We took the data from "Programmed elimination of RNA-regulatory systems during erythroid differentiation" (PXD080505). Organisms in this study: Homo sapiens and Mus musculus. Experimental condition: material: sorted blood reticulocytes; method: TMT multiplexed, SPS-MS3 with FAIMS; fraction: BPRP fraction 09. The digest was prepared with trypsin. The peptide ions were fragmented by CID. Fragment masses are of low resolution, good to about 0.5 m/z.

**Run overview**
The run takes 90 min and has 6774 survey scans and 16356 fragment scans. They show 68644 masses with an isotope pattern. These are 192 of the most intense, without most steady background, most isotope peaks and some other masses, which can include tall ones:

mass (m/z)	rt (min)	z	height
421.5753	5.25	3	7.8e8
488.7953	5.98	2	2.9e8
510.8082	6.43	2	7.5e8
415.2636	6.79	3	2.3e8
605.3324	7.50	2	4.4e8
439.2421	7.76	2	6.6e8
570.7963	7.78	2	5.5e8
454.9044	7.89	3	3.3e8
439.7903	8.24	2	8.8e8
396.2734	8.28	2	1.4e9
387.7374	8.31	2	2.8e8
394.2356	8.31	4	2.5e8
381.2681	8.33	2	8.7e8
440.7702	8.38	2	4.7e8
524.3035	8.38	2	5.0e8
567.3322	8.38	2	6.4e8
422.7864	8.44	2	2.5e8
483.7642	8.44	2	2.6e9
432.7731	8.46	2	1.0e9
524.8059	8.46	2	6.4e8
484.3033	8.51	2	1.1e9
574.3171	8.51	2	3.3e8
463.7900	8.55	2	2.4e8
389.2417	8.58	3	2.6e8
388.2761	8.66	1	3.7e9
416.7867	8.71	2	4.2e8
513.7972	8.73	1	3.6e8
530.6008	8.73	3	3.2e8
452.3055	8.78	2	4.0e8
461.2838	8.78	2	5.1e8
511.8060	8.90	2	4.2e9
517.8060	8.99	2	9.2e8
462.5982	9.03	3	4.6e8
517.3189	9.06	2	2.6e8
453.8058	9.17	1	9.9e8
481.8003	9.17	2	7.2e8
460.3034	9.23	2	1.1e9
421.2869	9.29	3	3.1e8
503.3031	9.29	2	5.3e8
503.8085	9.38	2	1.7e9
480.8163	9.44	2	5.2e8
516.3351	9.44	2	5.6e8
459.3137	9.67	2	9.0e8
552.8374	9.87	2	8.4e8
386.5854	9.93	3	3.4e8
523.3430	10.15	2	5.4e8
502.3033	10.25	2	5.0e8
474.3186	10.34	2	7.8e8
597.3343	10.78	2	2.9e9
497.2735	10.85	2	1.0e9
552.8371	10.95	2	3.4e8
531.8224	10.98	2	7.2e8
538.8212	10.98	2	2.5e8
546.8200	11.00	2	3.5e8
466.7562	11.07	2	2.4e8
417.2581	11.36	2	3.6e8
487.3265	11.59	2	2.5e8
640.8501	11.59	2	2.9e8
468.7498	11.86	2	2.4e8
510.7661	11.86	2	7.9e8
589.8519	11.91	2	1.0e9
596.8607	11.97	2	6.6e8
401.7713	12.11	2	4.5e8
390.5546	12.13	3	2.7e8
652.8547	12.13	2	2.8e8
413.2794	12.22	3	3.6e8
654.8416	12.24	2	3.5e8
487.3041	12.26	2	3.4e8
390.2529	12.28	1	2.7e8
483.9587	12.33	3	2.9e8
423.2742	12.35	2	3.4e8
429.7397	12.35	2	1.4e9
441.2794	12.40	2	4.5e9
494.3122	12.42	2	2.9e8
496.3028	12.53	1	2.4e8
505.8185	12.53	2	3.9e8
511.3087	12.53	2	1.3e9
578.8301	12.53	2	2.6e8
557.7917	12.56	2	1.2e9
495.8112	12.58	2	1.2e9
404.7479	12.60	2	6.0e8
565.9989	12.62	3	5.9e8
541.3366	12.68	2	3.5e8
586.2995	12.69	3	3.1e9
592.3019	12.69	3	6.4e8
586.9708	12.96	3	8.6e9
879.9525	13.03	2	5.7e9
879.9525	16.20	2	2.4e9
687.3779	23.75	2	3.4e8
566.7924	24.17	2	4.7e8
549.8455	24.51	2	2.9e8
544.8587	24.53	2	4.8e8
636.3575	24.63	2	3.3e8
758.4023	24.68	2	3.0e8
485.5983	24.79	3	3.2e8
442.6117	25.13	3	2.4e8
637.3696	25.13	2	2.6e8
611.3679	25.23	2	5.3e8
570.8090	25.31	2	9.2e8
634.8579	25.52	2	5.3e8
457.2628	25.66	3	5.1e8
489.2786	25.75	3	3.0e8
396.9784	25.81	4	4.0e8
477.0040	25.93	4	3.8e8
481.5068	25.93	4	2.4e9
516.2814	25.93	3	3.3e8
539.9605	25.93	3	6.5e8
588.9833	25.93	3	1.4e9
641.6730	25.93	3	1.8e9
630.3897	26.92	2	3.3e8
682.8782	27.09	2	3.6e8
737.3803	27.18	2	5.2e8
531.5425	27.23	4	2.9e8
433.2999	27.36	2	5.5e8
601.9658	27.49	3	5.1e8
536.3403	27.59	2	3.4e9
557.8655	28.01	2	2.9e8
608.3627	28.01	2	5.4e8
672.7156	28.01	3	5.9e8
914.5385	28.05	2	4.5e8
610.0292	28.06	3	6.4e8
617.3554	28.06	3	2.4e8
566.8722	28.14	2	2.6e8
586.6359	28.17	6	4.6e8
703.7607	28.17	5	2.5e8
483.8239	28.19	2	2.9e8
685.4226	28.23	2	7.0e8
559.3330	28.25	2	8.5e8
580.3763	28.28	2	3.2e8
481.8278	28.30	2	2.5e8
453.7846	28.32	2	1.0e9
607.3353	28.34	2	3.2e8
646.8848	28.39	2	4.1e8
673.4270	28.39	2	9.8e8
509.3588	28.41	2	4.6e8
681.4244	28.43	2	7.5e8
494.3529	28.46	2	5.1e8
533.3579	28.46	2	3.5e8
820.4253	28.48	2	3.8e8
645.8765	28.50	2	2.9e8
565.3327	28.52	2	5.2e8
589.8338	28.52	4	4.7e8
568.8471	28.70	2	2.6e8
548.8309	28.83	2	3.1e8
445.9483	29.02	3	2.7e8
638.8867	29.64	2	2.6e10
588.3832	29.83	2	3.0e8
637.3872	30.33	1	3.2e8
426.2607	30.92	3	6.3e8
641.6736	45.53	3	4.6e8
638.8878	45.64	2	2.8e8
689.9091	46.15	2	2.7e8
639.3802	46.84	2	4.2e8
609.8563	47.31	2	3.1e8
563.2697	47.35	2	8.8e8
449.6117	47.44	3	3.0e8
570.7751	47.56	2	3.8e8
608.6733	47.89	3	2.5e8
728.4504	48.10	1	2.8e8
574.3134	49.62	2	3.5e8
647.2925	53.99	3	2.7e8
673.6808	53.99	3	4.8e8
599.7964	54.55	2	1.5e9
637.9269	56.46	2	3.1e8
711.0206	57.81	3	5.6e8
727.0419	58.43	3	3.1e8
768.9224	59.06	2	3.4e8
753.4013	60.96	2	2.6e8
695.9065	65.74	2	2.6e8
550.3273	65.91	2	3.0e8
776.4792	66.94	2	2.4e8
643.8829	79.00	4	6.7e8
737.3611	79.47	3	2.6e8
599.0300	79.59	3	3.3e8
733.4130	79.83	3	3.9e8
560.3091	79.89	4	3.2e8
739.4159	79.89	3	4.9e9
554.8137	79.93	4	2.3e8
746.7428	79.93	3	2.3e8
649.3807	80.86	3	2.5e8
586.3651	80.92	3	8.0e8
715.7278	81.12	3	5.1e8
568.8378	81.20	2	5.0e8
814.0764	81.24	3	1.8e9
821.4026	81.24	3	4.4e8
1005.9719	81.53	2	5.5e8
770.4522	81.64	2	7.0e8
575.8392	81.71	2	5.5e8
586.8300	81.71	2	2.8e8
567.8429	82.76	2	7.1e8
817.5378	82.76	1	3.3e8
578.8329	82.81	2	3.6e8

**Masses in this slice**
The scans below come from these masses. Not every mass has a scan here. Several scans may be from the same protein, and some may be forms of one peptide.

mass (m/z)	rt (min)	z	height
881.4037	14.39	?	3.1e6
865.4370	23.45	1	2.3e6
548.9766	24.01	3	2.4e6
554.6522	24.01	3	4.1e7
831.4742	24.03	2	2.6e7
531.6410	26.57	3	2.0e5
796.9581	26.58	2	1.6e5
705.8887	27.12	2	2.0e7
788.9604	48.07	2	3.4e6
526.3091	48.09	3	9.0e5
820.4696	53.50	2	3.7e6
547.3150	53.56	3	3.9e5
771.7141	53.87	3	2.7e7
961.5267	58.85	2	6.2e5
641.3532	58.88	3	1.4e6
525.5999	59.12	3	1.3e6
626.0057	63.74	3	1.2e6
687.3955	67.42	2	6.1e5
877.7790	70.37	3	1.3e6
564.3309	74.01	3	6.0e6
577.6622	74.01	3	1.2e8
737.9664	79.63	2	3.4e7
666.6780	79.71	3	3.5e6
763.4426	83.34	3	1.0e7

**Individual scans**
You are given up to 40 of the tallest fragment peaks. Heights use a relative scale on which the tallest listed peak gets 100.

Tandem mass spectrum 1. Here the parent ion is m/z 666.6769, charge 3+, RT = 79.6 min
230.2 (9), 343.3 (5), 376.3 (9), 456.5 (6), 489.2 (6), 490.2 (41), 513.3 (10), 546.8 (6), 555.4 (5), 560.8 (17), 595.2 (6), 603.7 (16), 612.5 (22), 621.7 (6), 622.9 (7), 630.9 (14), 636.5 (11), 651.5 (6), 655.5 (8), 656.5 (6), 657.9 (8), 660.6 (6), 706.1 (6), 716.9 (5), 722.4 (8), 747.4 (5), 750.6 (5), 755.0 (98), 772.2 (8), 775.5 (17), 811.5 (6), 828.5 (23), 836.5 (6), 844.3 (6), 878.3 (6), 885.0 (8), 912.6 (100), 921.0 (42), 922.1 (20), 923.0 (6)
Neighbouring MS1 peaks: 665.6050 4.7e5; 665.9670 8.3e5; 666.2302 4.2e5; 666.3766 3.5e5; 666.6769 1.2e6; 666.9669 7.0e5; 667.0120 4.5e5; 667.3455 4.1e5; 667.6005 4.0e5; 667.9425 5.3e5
Ranked matches:
#1 [TMT6plex]-ILVGYPPEC[Carbamidomethyl]LDLSDR and a sodium ion in place of a proton (+21.982 Da), position not fixed by the fragments	probable, 90%
Fragment assignments:
343.3,b1
490.2,y4
555.4,b3
560.8,b8(2+)
603.7,y10-17(2+) or y10-18(2+)
612.5,b4 or y10(2+)
722.4,y12(2+)
755.0,b11(2+)
775.5,b5
811.5,b12(2+)
828.5,y14(2+)
878.3,y7
912.6,b14(2+)

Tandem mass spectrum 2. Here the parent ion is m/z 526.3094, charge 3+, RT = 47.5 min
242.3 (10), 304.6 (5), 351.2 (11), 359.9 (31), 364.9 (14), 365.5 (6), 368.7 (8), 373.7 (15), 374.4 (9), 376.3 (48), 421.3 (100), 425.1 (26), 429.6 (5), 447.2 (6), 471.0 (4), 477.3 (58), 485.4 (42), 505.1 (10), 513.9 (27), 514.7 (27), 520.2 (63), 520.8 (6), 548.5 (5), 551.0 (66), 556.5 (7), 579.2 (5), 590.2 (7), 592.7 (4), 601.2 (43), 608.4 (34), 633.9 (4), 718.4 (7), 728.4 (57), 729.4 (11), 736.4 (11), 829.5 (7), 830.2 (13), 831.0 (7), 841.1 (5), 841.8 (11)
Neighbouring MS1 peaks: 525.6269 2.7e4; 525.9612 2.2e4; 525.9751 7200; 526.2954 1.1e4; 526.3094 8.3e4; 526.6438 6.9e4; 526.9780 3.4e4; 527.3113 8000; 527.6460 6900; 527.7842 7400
Ranked matches:
#1 [TMT6plex]-AADLQIQMTK[TMT6plex]	secure, 99%
Fragment assignments:
304.6,y3(2+)
364.9,b5(2+)
368.7,y4(2+)
376.3,y1
421.3,b6(2+)
425.1,y5(2+)
477.3,y2
485.4,b7(2+)
551.0,b8(2+)
601.2,b9(2+)
608.4,y3
718.4,y4-18
728.4,b5
729.4,b5 iso1
736.4,y4

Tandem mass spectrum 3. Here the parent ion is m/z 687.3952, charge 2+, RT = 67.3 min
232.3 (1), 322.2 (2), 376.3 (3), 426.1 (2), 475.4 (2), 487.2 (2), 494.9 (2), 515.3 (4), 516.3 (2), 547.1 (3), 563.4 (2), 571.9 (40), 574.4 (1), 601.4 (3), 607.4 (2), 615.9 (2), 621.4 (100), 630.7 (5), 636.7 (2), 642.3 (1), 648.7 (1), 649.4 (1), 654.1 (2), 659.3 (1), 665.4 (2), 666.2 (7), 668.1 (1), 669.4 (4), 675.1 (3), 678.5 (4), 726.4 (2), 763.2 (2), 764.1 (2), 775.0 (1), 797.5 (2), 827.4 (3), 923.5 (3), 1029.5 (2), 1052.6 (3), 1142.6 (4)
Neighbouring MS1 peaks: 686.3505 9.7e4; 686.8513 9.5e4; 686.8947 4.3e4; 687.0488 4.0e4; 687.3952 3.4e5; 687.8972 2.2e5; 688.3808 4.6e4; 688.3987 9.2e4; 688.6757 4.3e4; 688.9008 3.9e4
Ranked matches:
#1 [TMT6plex]-ILAQATSDLVN	favoured, 80%
Fragment assignments:
547.1,y5
678.5,precursor-18(2+)
726.4,b5
827.4,b6
1029.5,b8
1142.6,b9

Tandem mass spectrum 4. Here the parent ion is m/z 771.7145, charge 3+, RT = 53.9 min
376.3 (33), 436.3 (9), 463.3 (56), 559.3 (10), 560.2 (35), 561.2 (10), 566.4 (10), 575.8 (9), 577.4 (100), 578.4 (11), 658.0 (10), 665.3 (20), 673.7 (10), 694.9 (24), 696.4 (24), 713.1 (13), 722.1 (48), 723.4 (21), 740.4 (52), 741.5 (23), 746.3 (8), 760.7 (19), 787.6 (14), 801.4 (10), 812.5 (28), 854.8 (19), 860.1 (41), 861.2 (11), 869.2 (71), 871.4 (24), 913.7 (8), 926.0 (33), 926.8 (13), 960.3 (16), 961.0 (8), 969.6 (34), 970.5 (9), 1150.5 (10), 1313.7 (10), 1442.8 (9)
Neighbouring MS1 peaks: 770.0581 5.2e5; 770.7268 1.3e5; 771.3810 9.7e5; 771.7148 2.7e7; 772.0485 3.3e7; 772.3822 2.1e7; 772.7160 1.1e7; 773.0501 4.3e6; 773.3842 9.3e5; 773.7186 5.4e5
Ranked matches:
#1 LTHDVELNLDYEMYNSK[TMT6plex]	secure, 99%
Fragment assignments:
376.3,y1
436.3,y5(2+)
463.3,y2
559.3,y3-18
566.4,b5
575.8,b10(2+)
577.4,y3
578.4,y3 iso1
696.4,y9(2+)
722.1,b12(2+)
723.4,y4-17
740.4,y4
741.5,y4 iso1
787.6,b13(2+)
801.4,y11-17(2+) or y11-18(2+)
860.1,b14-18(2+)
869.2,b14(2+)
871.4,y5
926.0,b15(2+)
969.6,b16(2+)
1150.5,b10
1313.7,b11

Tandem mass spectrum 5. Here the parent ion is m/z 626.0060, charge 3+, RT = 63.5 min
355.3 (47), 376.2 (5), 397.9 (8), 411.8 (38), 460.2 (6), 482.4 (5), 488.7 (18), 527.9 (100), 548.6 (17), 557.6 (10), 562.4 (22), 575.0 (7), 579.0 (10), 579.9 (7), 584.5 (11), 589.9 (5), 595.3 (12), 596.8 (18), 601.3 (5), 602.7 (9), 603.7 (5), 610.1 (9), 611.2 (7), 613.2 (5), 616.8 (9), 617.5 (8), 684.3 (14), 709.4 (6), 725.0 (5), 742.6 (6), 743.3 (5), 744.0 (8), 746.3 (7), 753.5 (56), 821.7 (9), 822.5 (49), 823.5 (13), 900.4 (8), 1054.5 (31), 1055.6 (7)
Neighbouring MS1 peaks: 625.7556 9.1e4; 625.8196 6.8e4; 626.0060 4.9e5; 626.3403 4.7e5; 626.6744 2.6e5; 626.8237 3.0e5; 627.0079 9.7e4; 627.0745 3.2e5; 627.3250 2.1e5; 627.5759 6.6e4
Ranked matches:
#1 [TMT6plex]-DHINLPGFS[Dehydrated]GQNPLR	probable, 90%
Fragment assignments:
355.3,b4(2+)
411.8,b5(2+)
460.2,b6(2+)
488.7,b7(2+)
527.9,y10(2+)
562.4,b8(2+)
584.5,y11(2+)
595.3,b3
596.8,b9(2+)
616.8,b10-17(2+) or b10-18(2+)
684.3,y6
709.4,b4
746.3,b12(2+)
753.5,y7
822.5,b5
823.5,b5 iso1
900.4,y8
1054.5,y10
1055.6,y10 iso1

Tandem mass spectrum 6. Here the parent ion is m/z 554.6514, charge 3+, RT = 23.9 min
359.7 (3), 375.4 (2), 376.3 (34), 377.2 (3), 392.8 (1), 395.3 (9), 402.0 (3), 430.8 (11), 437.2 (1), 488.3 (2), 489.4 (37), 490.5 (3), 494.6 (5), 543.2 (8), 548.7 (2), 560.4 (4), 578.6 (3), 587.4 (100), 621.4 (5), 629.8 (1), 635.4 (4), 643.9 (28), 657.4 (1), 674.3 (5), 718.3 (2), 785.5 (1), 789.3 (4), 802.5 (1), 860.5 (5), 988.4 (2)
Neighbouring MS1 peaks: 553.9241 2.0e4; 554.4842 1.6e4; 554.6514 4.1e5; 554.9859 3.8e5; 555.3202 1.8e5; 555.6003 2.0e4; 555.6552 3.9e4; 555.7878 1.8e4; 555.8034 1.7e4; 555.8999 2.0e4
Ranked matches:
#1 [TMT6plex]-MATNAAAQNAIK[TMT6plex]	secure, 99%
Fragment assignments:
376.3,y1
377.2,y1 iso1
395.3,b6(2+)
402.0,y5(2+)
430.8,b7(2+)
489.4,y2
490.5,y2 iso1
494.6,b8(2+)
560.4,y3
587.4,b10(2+)
643.9,b11(2+)
674.3,y4
789.3,b6
860.5,b7
988.4,b8

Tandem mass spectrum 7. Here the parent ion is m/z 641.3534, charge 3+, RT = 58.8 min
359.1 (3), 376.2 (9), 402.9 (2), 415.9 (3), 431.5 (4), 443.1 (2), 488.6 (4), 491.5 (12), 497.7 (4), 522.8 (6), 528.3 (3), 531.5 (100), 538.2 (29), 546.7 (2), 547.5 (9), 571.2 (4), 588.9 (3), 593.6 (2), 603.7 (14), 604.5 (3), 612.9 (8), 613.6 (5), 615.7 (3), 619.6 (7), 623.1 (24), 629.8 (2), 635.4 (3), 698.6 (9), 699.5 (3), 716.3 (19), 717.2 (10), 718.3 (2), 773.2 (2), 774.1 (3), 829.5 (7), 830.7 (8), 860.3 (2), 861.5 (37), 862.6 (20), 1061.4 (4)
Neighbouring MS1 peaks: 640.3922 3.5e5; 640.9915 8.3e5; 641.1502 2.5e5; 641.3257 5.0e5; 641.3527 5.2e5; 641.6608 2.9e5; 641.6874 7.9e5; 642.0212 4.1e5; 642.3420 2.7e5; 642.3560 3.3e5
Ranked matches:
#1 [TMT6plex]-ELLLYPC[Carbamidomethyl]GQQDK[TMT6plex]	secure, 99%
Fragment assignments:
359.1,b1
376.2,y1
491.5,y2
531.5,y7(2+)
603.7,y8-18(2+)
612.9,y8(2+)
635.4,precursor-18(3+)
698.6,b4
699.5,b4 iso1
716.3,b10(2+)
861.5,b5
862.6,b5 iso1
1061.4,y7

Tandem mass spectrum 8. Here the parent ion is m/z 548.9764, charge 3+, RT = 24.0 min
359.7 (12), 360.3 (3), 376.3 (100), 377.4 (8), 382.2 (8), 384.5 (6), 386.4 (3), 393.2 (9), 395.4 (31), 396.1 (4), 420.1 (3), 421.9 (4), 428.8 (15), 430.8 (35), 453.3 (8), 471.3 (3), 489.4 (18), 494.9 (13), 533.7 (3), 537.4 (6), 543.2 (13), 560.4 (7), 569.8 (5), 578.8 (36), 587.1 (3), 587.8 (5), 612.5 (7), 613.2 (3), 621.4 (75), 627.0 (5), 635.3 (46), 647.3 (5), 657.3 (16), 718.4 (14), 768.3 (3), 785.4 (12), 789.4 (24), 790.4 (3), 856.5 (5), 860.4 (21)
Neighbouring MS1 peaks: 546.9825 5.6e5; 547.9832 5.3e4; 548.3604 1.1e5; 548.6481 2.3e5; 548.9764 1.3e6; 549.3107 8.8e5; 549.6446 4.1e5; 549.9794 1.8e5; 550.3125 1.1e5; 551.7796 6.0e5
Against scan 6, this peptide measures about 17.03 Da lighter. Recurring here: that scan's b6, b6(2+), b7, b7(2+), b8(2+), y1, y2 and y3. Moved by the same mass, divided by the ion's charge: scan 6's b10(2+) to 578.8, b11(2+) to 635.3, y4 to 657.3, y5(2+) to 393.2.
Ranked matches:
#1 [TMT6plex]-MATNAAAQN[Ammonia-loss]AIK[TMT6plex]	favoured, 75%
Fragment assignments:
359.7,b5(2+)
376.3,y1
377.4,y1 iso1
393.2,y5(2+)
395.4,b6(2+)
428.8,y6(2+)
430.8,b7(2+)
489.4,y2
494.9,b8(2+)
560.4,y3
578.8,b10(2+)
635.3,b11(2+)
647.3,b4
657.3,y4
718.4,b5
785.4,y5
789.4,b6
790.4,b6 iso1
856.5,y6
860.4,b7

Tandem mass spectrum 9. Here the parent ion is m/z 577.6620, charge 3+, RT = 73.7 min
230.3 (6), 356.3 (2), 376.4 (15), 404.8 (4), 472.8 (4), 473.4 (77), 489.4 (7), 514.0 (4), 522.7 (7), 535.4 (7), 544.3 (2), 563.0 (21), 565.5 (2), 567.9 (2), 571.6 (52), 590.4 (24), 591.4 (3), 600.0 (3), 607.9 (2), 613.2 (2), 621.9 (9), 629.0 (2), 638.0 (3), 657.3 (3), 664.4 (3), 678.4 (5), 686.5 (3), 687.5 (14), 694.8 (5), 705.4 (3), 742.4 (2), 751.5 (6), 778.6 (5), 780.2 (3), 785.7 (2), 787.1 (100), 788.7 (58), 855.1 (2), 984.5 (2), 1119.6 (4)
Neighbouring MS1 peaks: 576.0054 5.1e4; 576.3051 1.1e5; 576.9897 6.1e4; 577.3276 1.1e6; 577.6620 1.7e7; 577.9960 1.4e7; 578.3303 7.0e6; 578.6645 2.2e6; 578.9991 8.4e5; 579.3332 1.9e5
Ranked matches:
#1 [TMT6plex]-LNSIEFADTIK[TMT6plex] with a sodium ion in place of a proton (+21.982 Da) (unlocalised)	probable, 90%
Fragment assignments:
376.4,y1
404.8,b5(2+)
489.4,y2
514.0,b7(2+)
544.3,b3
571.6,b8(2+)
590.4,y3
591.4,y3 iso1
621.9,b9(2+)
638.0,y9(2+)
657.3,b4
678.4,b10(2+)
687.5,y4-18
694.8,y10(2+)
705.4,y4

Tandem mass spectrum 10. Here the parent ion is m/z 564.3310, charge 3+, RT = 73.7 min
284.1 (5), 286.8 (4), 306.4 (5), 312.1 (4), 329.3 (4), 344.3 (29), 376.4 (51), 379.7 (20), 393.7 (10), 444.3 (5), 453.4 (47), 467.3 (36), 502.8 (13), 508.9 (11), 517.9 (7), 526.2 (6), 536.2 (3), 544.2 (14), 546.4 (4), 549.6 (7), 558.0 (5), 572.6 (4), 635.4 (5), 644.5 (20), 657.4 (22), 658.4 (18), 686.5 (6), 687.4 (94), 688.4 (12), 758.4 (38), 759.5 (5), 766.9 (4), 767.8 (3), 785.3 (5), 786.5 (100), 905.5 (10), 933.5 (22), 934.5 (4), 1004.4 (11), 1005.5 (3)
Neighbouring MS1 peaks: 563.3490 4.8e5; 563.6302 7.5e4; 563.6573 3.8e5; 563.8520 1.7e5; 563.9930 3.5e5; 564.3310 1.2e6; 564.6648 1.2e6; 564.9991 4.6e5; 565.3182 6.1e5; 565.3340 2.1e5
Relative to scan 9, the neutral mass is about 39.99 Da lighter. Shared peaks include scan 9's b3, b4 and y1.
Ranked matches:
#1 [TMT6plex]-LNSIEFADT[Dehydrated]IK[TMT6plex]	probable, 85%
Fragment assignments:
286.8,y3(2+)
344.3,y4(2+)
376.4,y1
379.7,y5(2+)
393.7,b5(2+)
444.3,y6-18(2+)
453.4,y6(2+)
467.3,b6(2+)
502.8,b7(2+)
508.9,y7-18(2+)
517.9,y7(2+)
526.2,b3-18
544.2,b3
657.4,b4
687.4,y4
688.4,y4 iso1
758.4,y5
759.5,y5 iso1
786.5,b5
905.5,y6
933.5,b6
934.5,b6 iso1
1004.4,b7
1005.5,b7 iso1

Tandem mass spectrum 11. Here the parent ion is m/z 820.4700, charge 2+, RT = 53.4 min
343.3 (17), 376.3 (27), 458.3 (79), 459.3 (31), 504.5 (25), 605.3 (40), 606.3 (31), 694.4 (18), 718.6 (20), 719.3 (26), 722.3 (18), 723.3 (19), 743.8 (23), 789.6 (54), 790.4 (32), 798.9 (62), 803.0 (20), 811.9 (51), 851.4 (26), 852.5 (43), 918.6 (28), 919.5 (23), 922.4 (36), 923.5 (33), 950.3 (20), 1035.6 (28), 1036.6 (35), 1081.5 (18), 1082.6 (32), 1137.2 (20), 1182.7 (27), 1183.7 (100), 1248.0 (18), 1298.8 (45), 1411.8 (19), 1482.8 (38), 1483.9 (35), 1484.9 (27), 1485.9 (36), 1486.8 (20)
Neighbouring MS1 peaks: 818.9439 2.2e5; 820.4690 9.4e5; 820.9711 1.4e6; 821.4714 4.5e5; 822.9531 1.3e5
Ranked matches:
#1 [TMT6plex]-LDTYEALTQK[TMT6plex]	secure, 99%
Fragment assignments:
343.3,b1
376.3,y1
458.3,b2
459.3,b2 iso1
504.5,y2
605.3,y3
694.4,a4
718.6,y4
722.3,b4
789.6,y5
790.4,y5 iso1
811.9,precursor-18(2+)
851.4,b5
918.6,y6
922.4,b6
1035.6,b7
1182.7,y8

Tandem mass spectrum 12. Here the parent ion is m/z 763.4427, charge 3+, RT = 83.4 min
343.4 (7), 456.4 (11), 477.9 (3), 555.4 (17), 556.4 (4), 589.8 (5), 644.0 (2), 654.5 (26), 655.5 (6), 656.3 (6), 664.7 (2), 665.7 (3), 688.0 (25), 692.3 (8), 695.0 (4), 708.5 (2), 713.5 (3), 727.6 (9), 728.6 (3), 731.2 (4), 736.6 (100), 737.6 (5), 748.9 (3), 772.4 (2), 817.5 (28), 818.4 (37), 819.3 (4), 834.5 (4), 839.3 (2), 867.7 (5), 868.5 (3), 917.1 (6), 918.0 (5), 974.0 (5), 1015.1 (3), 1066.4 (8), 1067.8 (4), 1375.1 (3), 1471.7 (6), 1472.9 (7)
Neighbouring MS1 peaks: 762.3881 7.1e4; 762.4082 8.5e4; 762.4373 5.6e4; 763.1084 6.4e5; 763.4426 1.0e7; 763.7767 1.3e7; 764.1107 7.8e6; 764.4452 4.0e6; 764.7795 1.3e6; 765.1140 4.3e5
Ranked matches: none found

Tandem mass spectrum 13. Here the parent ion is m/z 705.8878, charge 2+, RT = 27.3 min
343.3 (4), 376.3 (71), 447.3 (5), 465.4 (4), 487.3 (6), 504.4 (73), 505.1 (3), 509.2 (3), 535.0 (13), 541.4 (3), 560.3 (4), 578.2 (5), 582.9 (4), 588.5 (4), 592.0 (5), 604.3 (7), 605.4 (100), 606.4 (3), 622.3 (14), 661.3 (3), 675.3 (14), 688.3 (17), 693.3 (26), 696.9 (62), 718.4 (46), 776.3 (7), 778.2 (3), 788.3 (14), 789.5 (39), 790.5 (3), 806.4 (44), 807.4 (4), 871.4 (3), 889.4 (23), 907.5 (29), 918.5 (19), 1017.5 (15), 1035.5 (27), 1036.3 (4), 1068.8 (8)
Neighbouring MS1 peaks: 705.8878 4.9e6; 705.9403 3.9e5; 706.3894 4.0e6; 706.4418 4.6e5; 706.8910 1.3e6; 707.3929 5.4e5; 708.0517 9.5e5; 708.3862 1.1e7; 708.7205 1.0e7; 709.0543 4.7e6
Compared with scan 11, the neutral mass is about 229.16 Da lighter. Shared peaks include that scan's y1, y2, y3, y4, y5 and y6. Shifted by that mass: scan 11's b5 to 622.3, b6 to 693.3, b7 to 806.4.
Ranked matches:
#1 LDTYEALTQK[TMT6plex]	secure, 99%
Fragment assignments:
376.3,y1
465.4,a4
487.3,y2-17
504.4,y2
541.4,y7(2+)
592.0,y8(2+)
604.3,b5-18
605.4,y3
606.4,y3 iso1
622.3,b5
675.3,b6-18
693.3,b6
696.9,precursor-18(2+)
718.4,y4
788.3,b7-18
789.5,y5
790.5,y5 iso1
806.4,b7
807.4,b7 iso1
889.4,b8-18
907.5,b8
918.5,y6
1017.5,b9-18
1035.5,b9
1036.3,b9 iso1

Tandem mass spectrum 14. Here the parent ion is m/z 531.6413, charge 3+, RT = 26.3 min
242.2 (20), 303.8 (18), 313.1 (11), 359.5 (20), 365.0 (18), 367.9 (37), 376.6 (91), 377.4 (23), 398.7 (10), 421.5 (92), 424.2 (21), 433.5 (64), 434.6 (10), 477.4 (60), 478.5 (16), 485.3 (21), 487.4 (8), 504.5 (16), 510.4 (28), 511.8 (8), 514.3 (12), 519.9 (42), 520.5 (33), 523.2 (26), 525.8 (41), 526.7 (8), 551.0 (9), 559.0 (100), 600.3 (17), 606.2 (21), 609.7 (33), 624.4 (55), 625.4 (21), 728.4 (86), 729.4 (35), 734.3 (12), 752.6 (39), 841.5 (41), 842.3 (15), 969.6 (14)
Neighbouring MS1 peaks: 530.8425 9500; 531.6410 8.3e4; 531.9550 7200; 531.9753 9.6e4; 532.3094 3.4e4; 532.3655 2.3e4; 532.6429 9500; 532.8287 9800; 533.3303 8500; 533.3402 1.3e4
Against scan 2, this peptide measures about 16.00 Da heavier. Shared peaks include that scan's b5, b5(2+), b6(2+), b7(2+) and y2. Shifted by that mass, divided by the ion's charge: that scan's b8(2+) to 559.0, b9(2+) to 609.7, y3 to 624.4, y4 to 752.6, y5(2+) to 433.5.
Ranked matches:
#1 [TMT6plex]-AADLQIQM[Oxidation]TK[TMT6plex]	secure, 99%
Fragment assignments:
365.0,b5(2+)
376.6,y1 or y4(2+)
421.5,b6(2+)
433.5,y5(2+)
477.4,y2
478.5,y2 iso1
485.3,b7(2+)
487.4,b3
525.8,precursor-18(3+)
559.0,b8(2+)
600.3,b4
609.7,b9(2+)
624.4,y3
625.4,y3 iso1
728.4,b5
729.4,b5 iso1
752.6,y4
841.5,b6
842.3,b6 iso1
969.6,b7

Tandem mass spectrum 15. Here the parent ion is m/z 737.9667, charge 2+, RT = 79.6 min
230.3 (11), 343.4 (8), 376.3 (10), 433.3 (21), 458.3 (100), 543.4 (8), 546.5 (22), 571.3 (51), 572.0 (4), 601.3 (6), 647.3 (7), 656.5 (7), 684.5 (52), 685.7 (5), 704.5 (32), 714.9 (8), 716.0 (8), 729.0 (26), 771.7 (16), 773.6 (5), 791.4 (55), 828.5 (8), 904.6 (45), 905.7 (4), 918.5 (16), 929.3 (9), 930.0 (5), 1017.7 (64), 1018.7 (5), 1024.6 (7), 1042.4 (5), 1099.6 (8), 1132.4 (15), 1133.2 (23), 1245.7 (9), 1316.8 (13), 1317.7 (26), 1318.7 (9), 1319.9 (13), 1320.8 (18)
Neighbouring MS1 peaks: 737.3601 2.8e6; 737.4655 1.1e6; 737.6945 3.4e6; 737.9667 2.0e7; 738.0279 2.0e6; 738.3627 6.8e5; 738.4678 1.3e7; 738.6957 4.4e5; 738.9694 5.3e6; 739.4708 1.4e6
Ranked matches:
#1 [TMT6plex]-IDIISGTLGK[TMT6plex]	uncertain, 50%
#2 [TMT6plex]-LDIISGTLGK[TMT6plex]	uncertain, 50%
Fragment assignments (first sequence):
343.4,b1
376.3,y1
433.3,y2
458.3,b2
543.4,a3
546.5,y3
571.3,b3
647.3,y4
656.5,a4
684.5,b4
685.7,b4 iso1
704.5,y5
729.0,precursor-18(2+)
771.7,b5
773.6,y6-18
791.4,y6
828.5,b6
904.6,y7
905.7,y7 iso1
1017.7,y8
1018.7,y8 iso1
1024.6,b8-18
1099.6,b9

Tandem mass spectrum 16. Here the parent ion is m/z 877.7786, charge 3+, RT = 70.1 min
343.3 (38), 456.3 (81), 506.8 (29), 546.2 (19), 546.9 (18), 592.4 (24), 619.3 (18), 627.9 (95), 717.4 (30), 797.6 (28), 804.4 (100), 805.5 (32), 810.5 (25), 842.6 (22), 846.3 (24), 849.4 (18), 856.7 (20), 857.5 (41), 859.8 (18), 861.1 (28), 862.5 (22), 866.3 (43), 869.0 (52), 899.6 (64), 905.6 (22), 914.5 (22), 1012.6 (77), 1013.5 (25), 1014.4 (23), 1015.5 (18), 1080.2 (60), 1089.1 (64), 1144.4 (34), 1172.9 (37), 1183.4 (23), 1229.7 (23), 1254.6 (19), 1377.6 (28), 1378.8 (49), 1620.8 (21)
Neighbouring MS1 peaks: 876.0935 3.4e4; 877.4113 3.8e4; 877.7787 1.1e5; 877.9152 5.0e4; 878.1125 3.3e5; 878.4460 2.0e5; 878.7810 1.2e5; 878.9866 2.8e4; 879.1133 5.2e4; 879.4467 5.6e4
Ranked matches:
#1 [TMT6plex]-ILPGC[Carbamidomethyl]EIYSDAGNHASMIQGIR	uncertain, 50%
#2 [TMT6plex]-LLPGC[Carbamidomethyl]EIYSDAGNHASMIQGIR	uncertain, 50%
Fragment assignments (first sequence):
343.3,b1
456.3,b2
506.8,y9(2+) or b7(2+)
592.4,y11(2+) or b4-18
619.3,y12-17(2+) or y12-18(2+)
627.9,y12(2+)
717.4,y6
804.4,y7
805.5,y7 iso1
810.5,y15(2+) or b13(2+)
857.5,y8-18
899.6,b6
905.6,b15-18(2+)
914.5,b15(2+)
1012.6,y9 or b7
1080.2,b18(2+)
1144.4,b19(2+)
1172.9,b20(2+)
1254.6,y12
1377.6,b10

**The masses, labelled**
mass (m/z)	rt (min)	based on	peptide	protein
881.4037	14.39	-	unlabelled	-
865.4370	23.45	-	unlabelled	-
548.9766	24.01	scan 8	[TMT6plex]-MATNAAAQN[Ammonia-loss]AIK[TMT6plex] (uncertain)	Tln1, if the peptide is right
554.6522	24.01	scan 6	[TMT6plex]-MATNAAAQNAIK[TMT6plex]	Tln1
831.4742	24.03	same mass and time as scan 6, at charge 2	[TMT6plex]-MATNAAAQNAIK[TMT6plex]	Tln1
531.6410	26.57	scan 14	[TMT6plex]-AADLQIQM[Oxidation]TK[TMT6plex]	Bcat2
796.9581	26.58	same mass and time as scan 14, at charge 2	[TMT6plex]-AADLQIQM[Oxidation]TK[TMT6plex]	Bcat2
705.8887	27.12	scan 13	LDTYEALTQK[TMT6plex]	Tfrc
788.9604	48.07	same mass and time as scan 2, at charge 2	[TMT6plex]-AADLQIQMTK[TMT6plex]	Bcat2
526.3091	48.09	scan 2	[TMT6plex]-AADLQIQMTK[TMT6plex]	Bcat2
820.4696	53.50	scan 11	[TMT6plex]-LDTYEALTQK[TMT6plex]	Tfrc
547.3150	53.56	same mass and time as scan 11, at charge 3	[TMT6plex]-LDTYEALTQK[TMT6plex]	Tfrc
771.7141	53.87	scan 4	LTHDVELNLDYEMYNSK[TMT6plex]	Tfrc
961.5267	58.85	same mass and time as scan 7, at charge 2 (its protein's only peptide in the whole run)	[TMT6plex]-ELLLYPC[Carbamidomethyl]GQQDK[TMT6plex]	Sh2d4a (rests on one peptide)
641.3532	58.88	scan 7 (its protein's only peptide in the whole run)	[TMT6plex]-ELLLYPC[Carbamidomethyl]GQQDK[TMT6plex]	Sh2d4a (rests on one peptide)
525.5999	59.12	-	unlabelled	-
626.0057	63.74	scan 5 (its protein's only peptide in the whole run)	[TMT6plex]-DHINLPGFS[Dehydrated]GQNPLR	PNP (rests on one peptide)
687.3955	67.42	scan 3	[TMT6plex]-ILAQATSDLVN (uncertain)	Tln1, if the peptide is right
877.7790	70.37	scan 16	[TMT6plex]-ILPGC[Carbamidomethyl]EIYSDAGNHASMIQGIR (I or L uncertain)	Alas2
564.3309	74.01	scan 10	[TMT6plex]-LNSIEFADT[Dehydrated]IK[TMT6plex]	Tfrc
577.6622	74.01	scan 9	[TMT6plex]-LNSIEFADTIK[TMT6plex] + a sodium ion in place of a proton (+21.982 Da) (site open)	Tfrc
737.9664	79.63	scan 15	[TMT6plex]-IDIISGTLGK[TMT6plex] (I or L uncertain)	Alas2
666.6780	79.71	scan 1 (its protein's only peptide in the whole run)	[TMT6plex]-ILVGYPPEC[Carbamidomethyl]LDLSDR, carrying a sodium ion in place of a proton (+21.982 Da) at an undetermined site	Yod1 (rests on one peptide)
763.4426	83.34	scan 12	unlabelled	-

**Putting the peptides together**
- Scans 4, 9, 10, 11 and 13: 3 peptides of Transferrin receptor protein 1 (Tfrc, Q62351). These scans cover residues 137-147, 573-582 and 604-620 of its 763 residues.
- Scans 15 and 16: 2 peptides of 5-aminolevulinate synthase, erythroid-specific, mitochondrial (Alas2, P08680). These scans cover residues 272-293 and 382-391 of its 587 residues.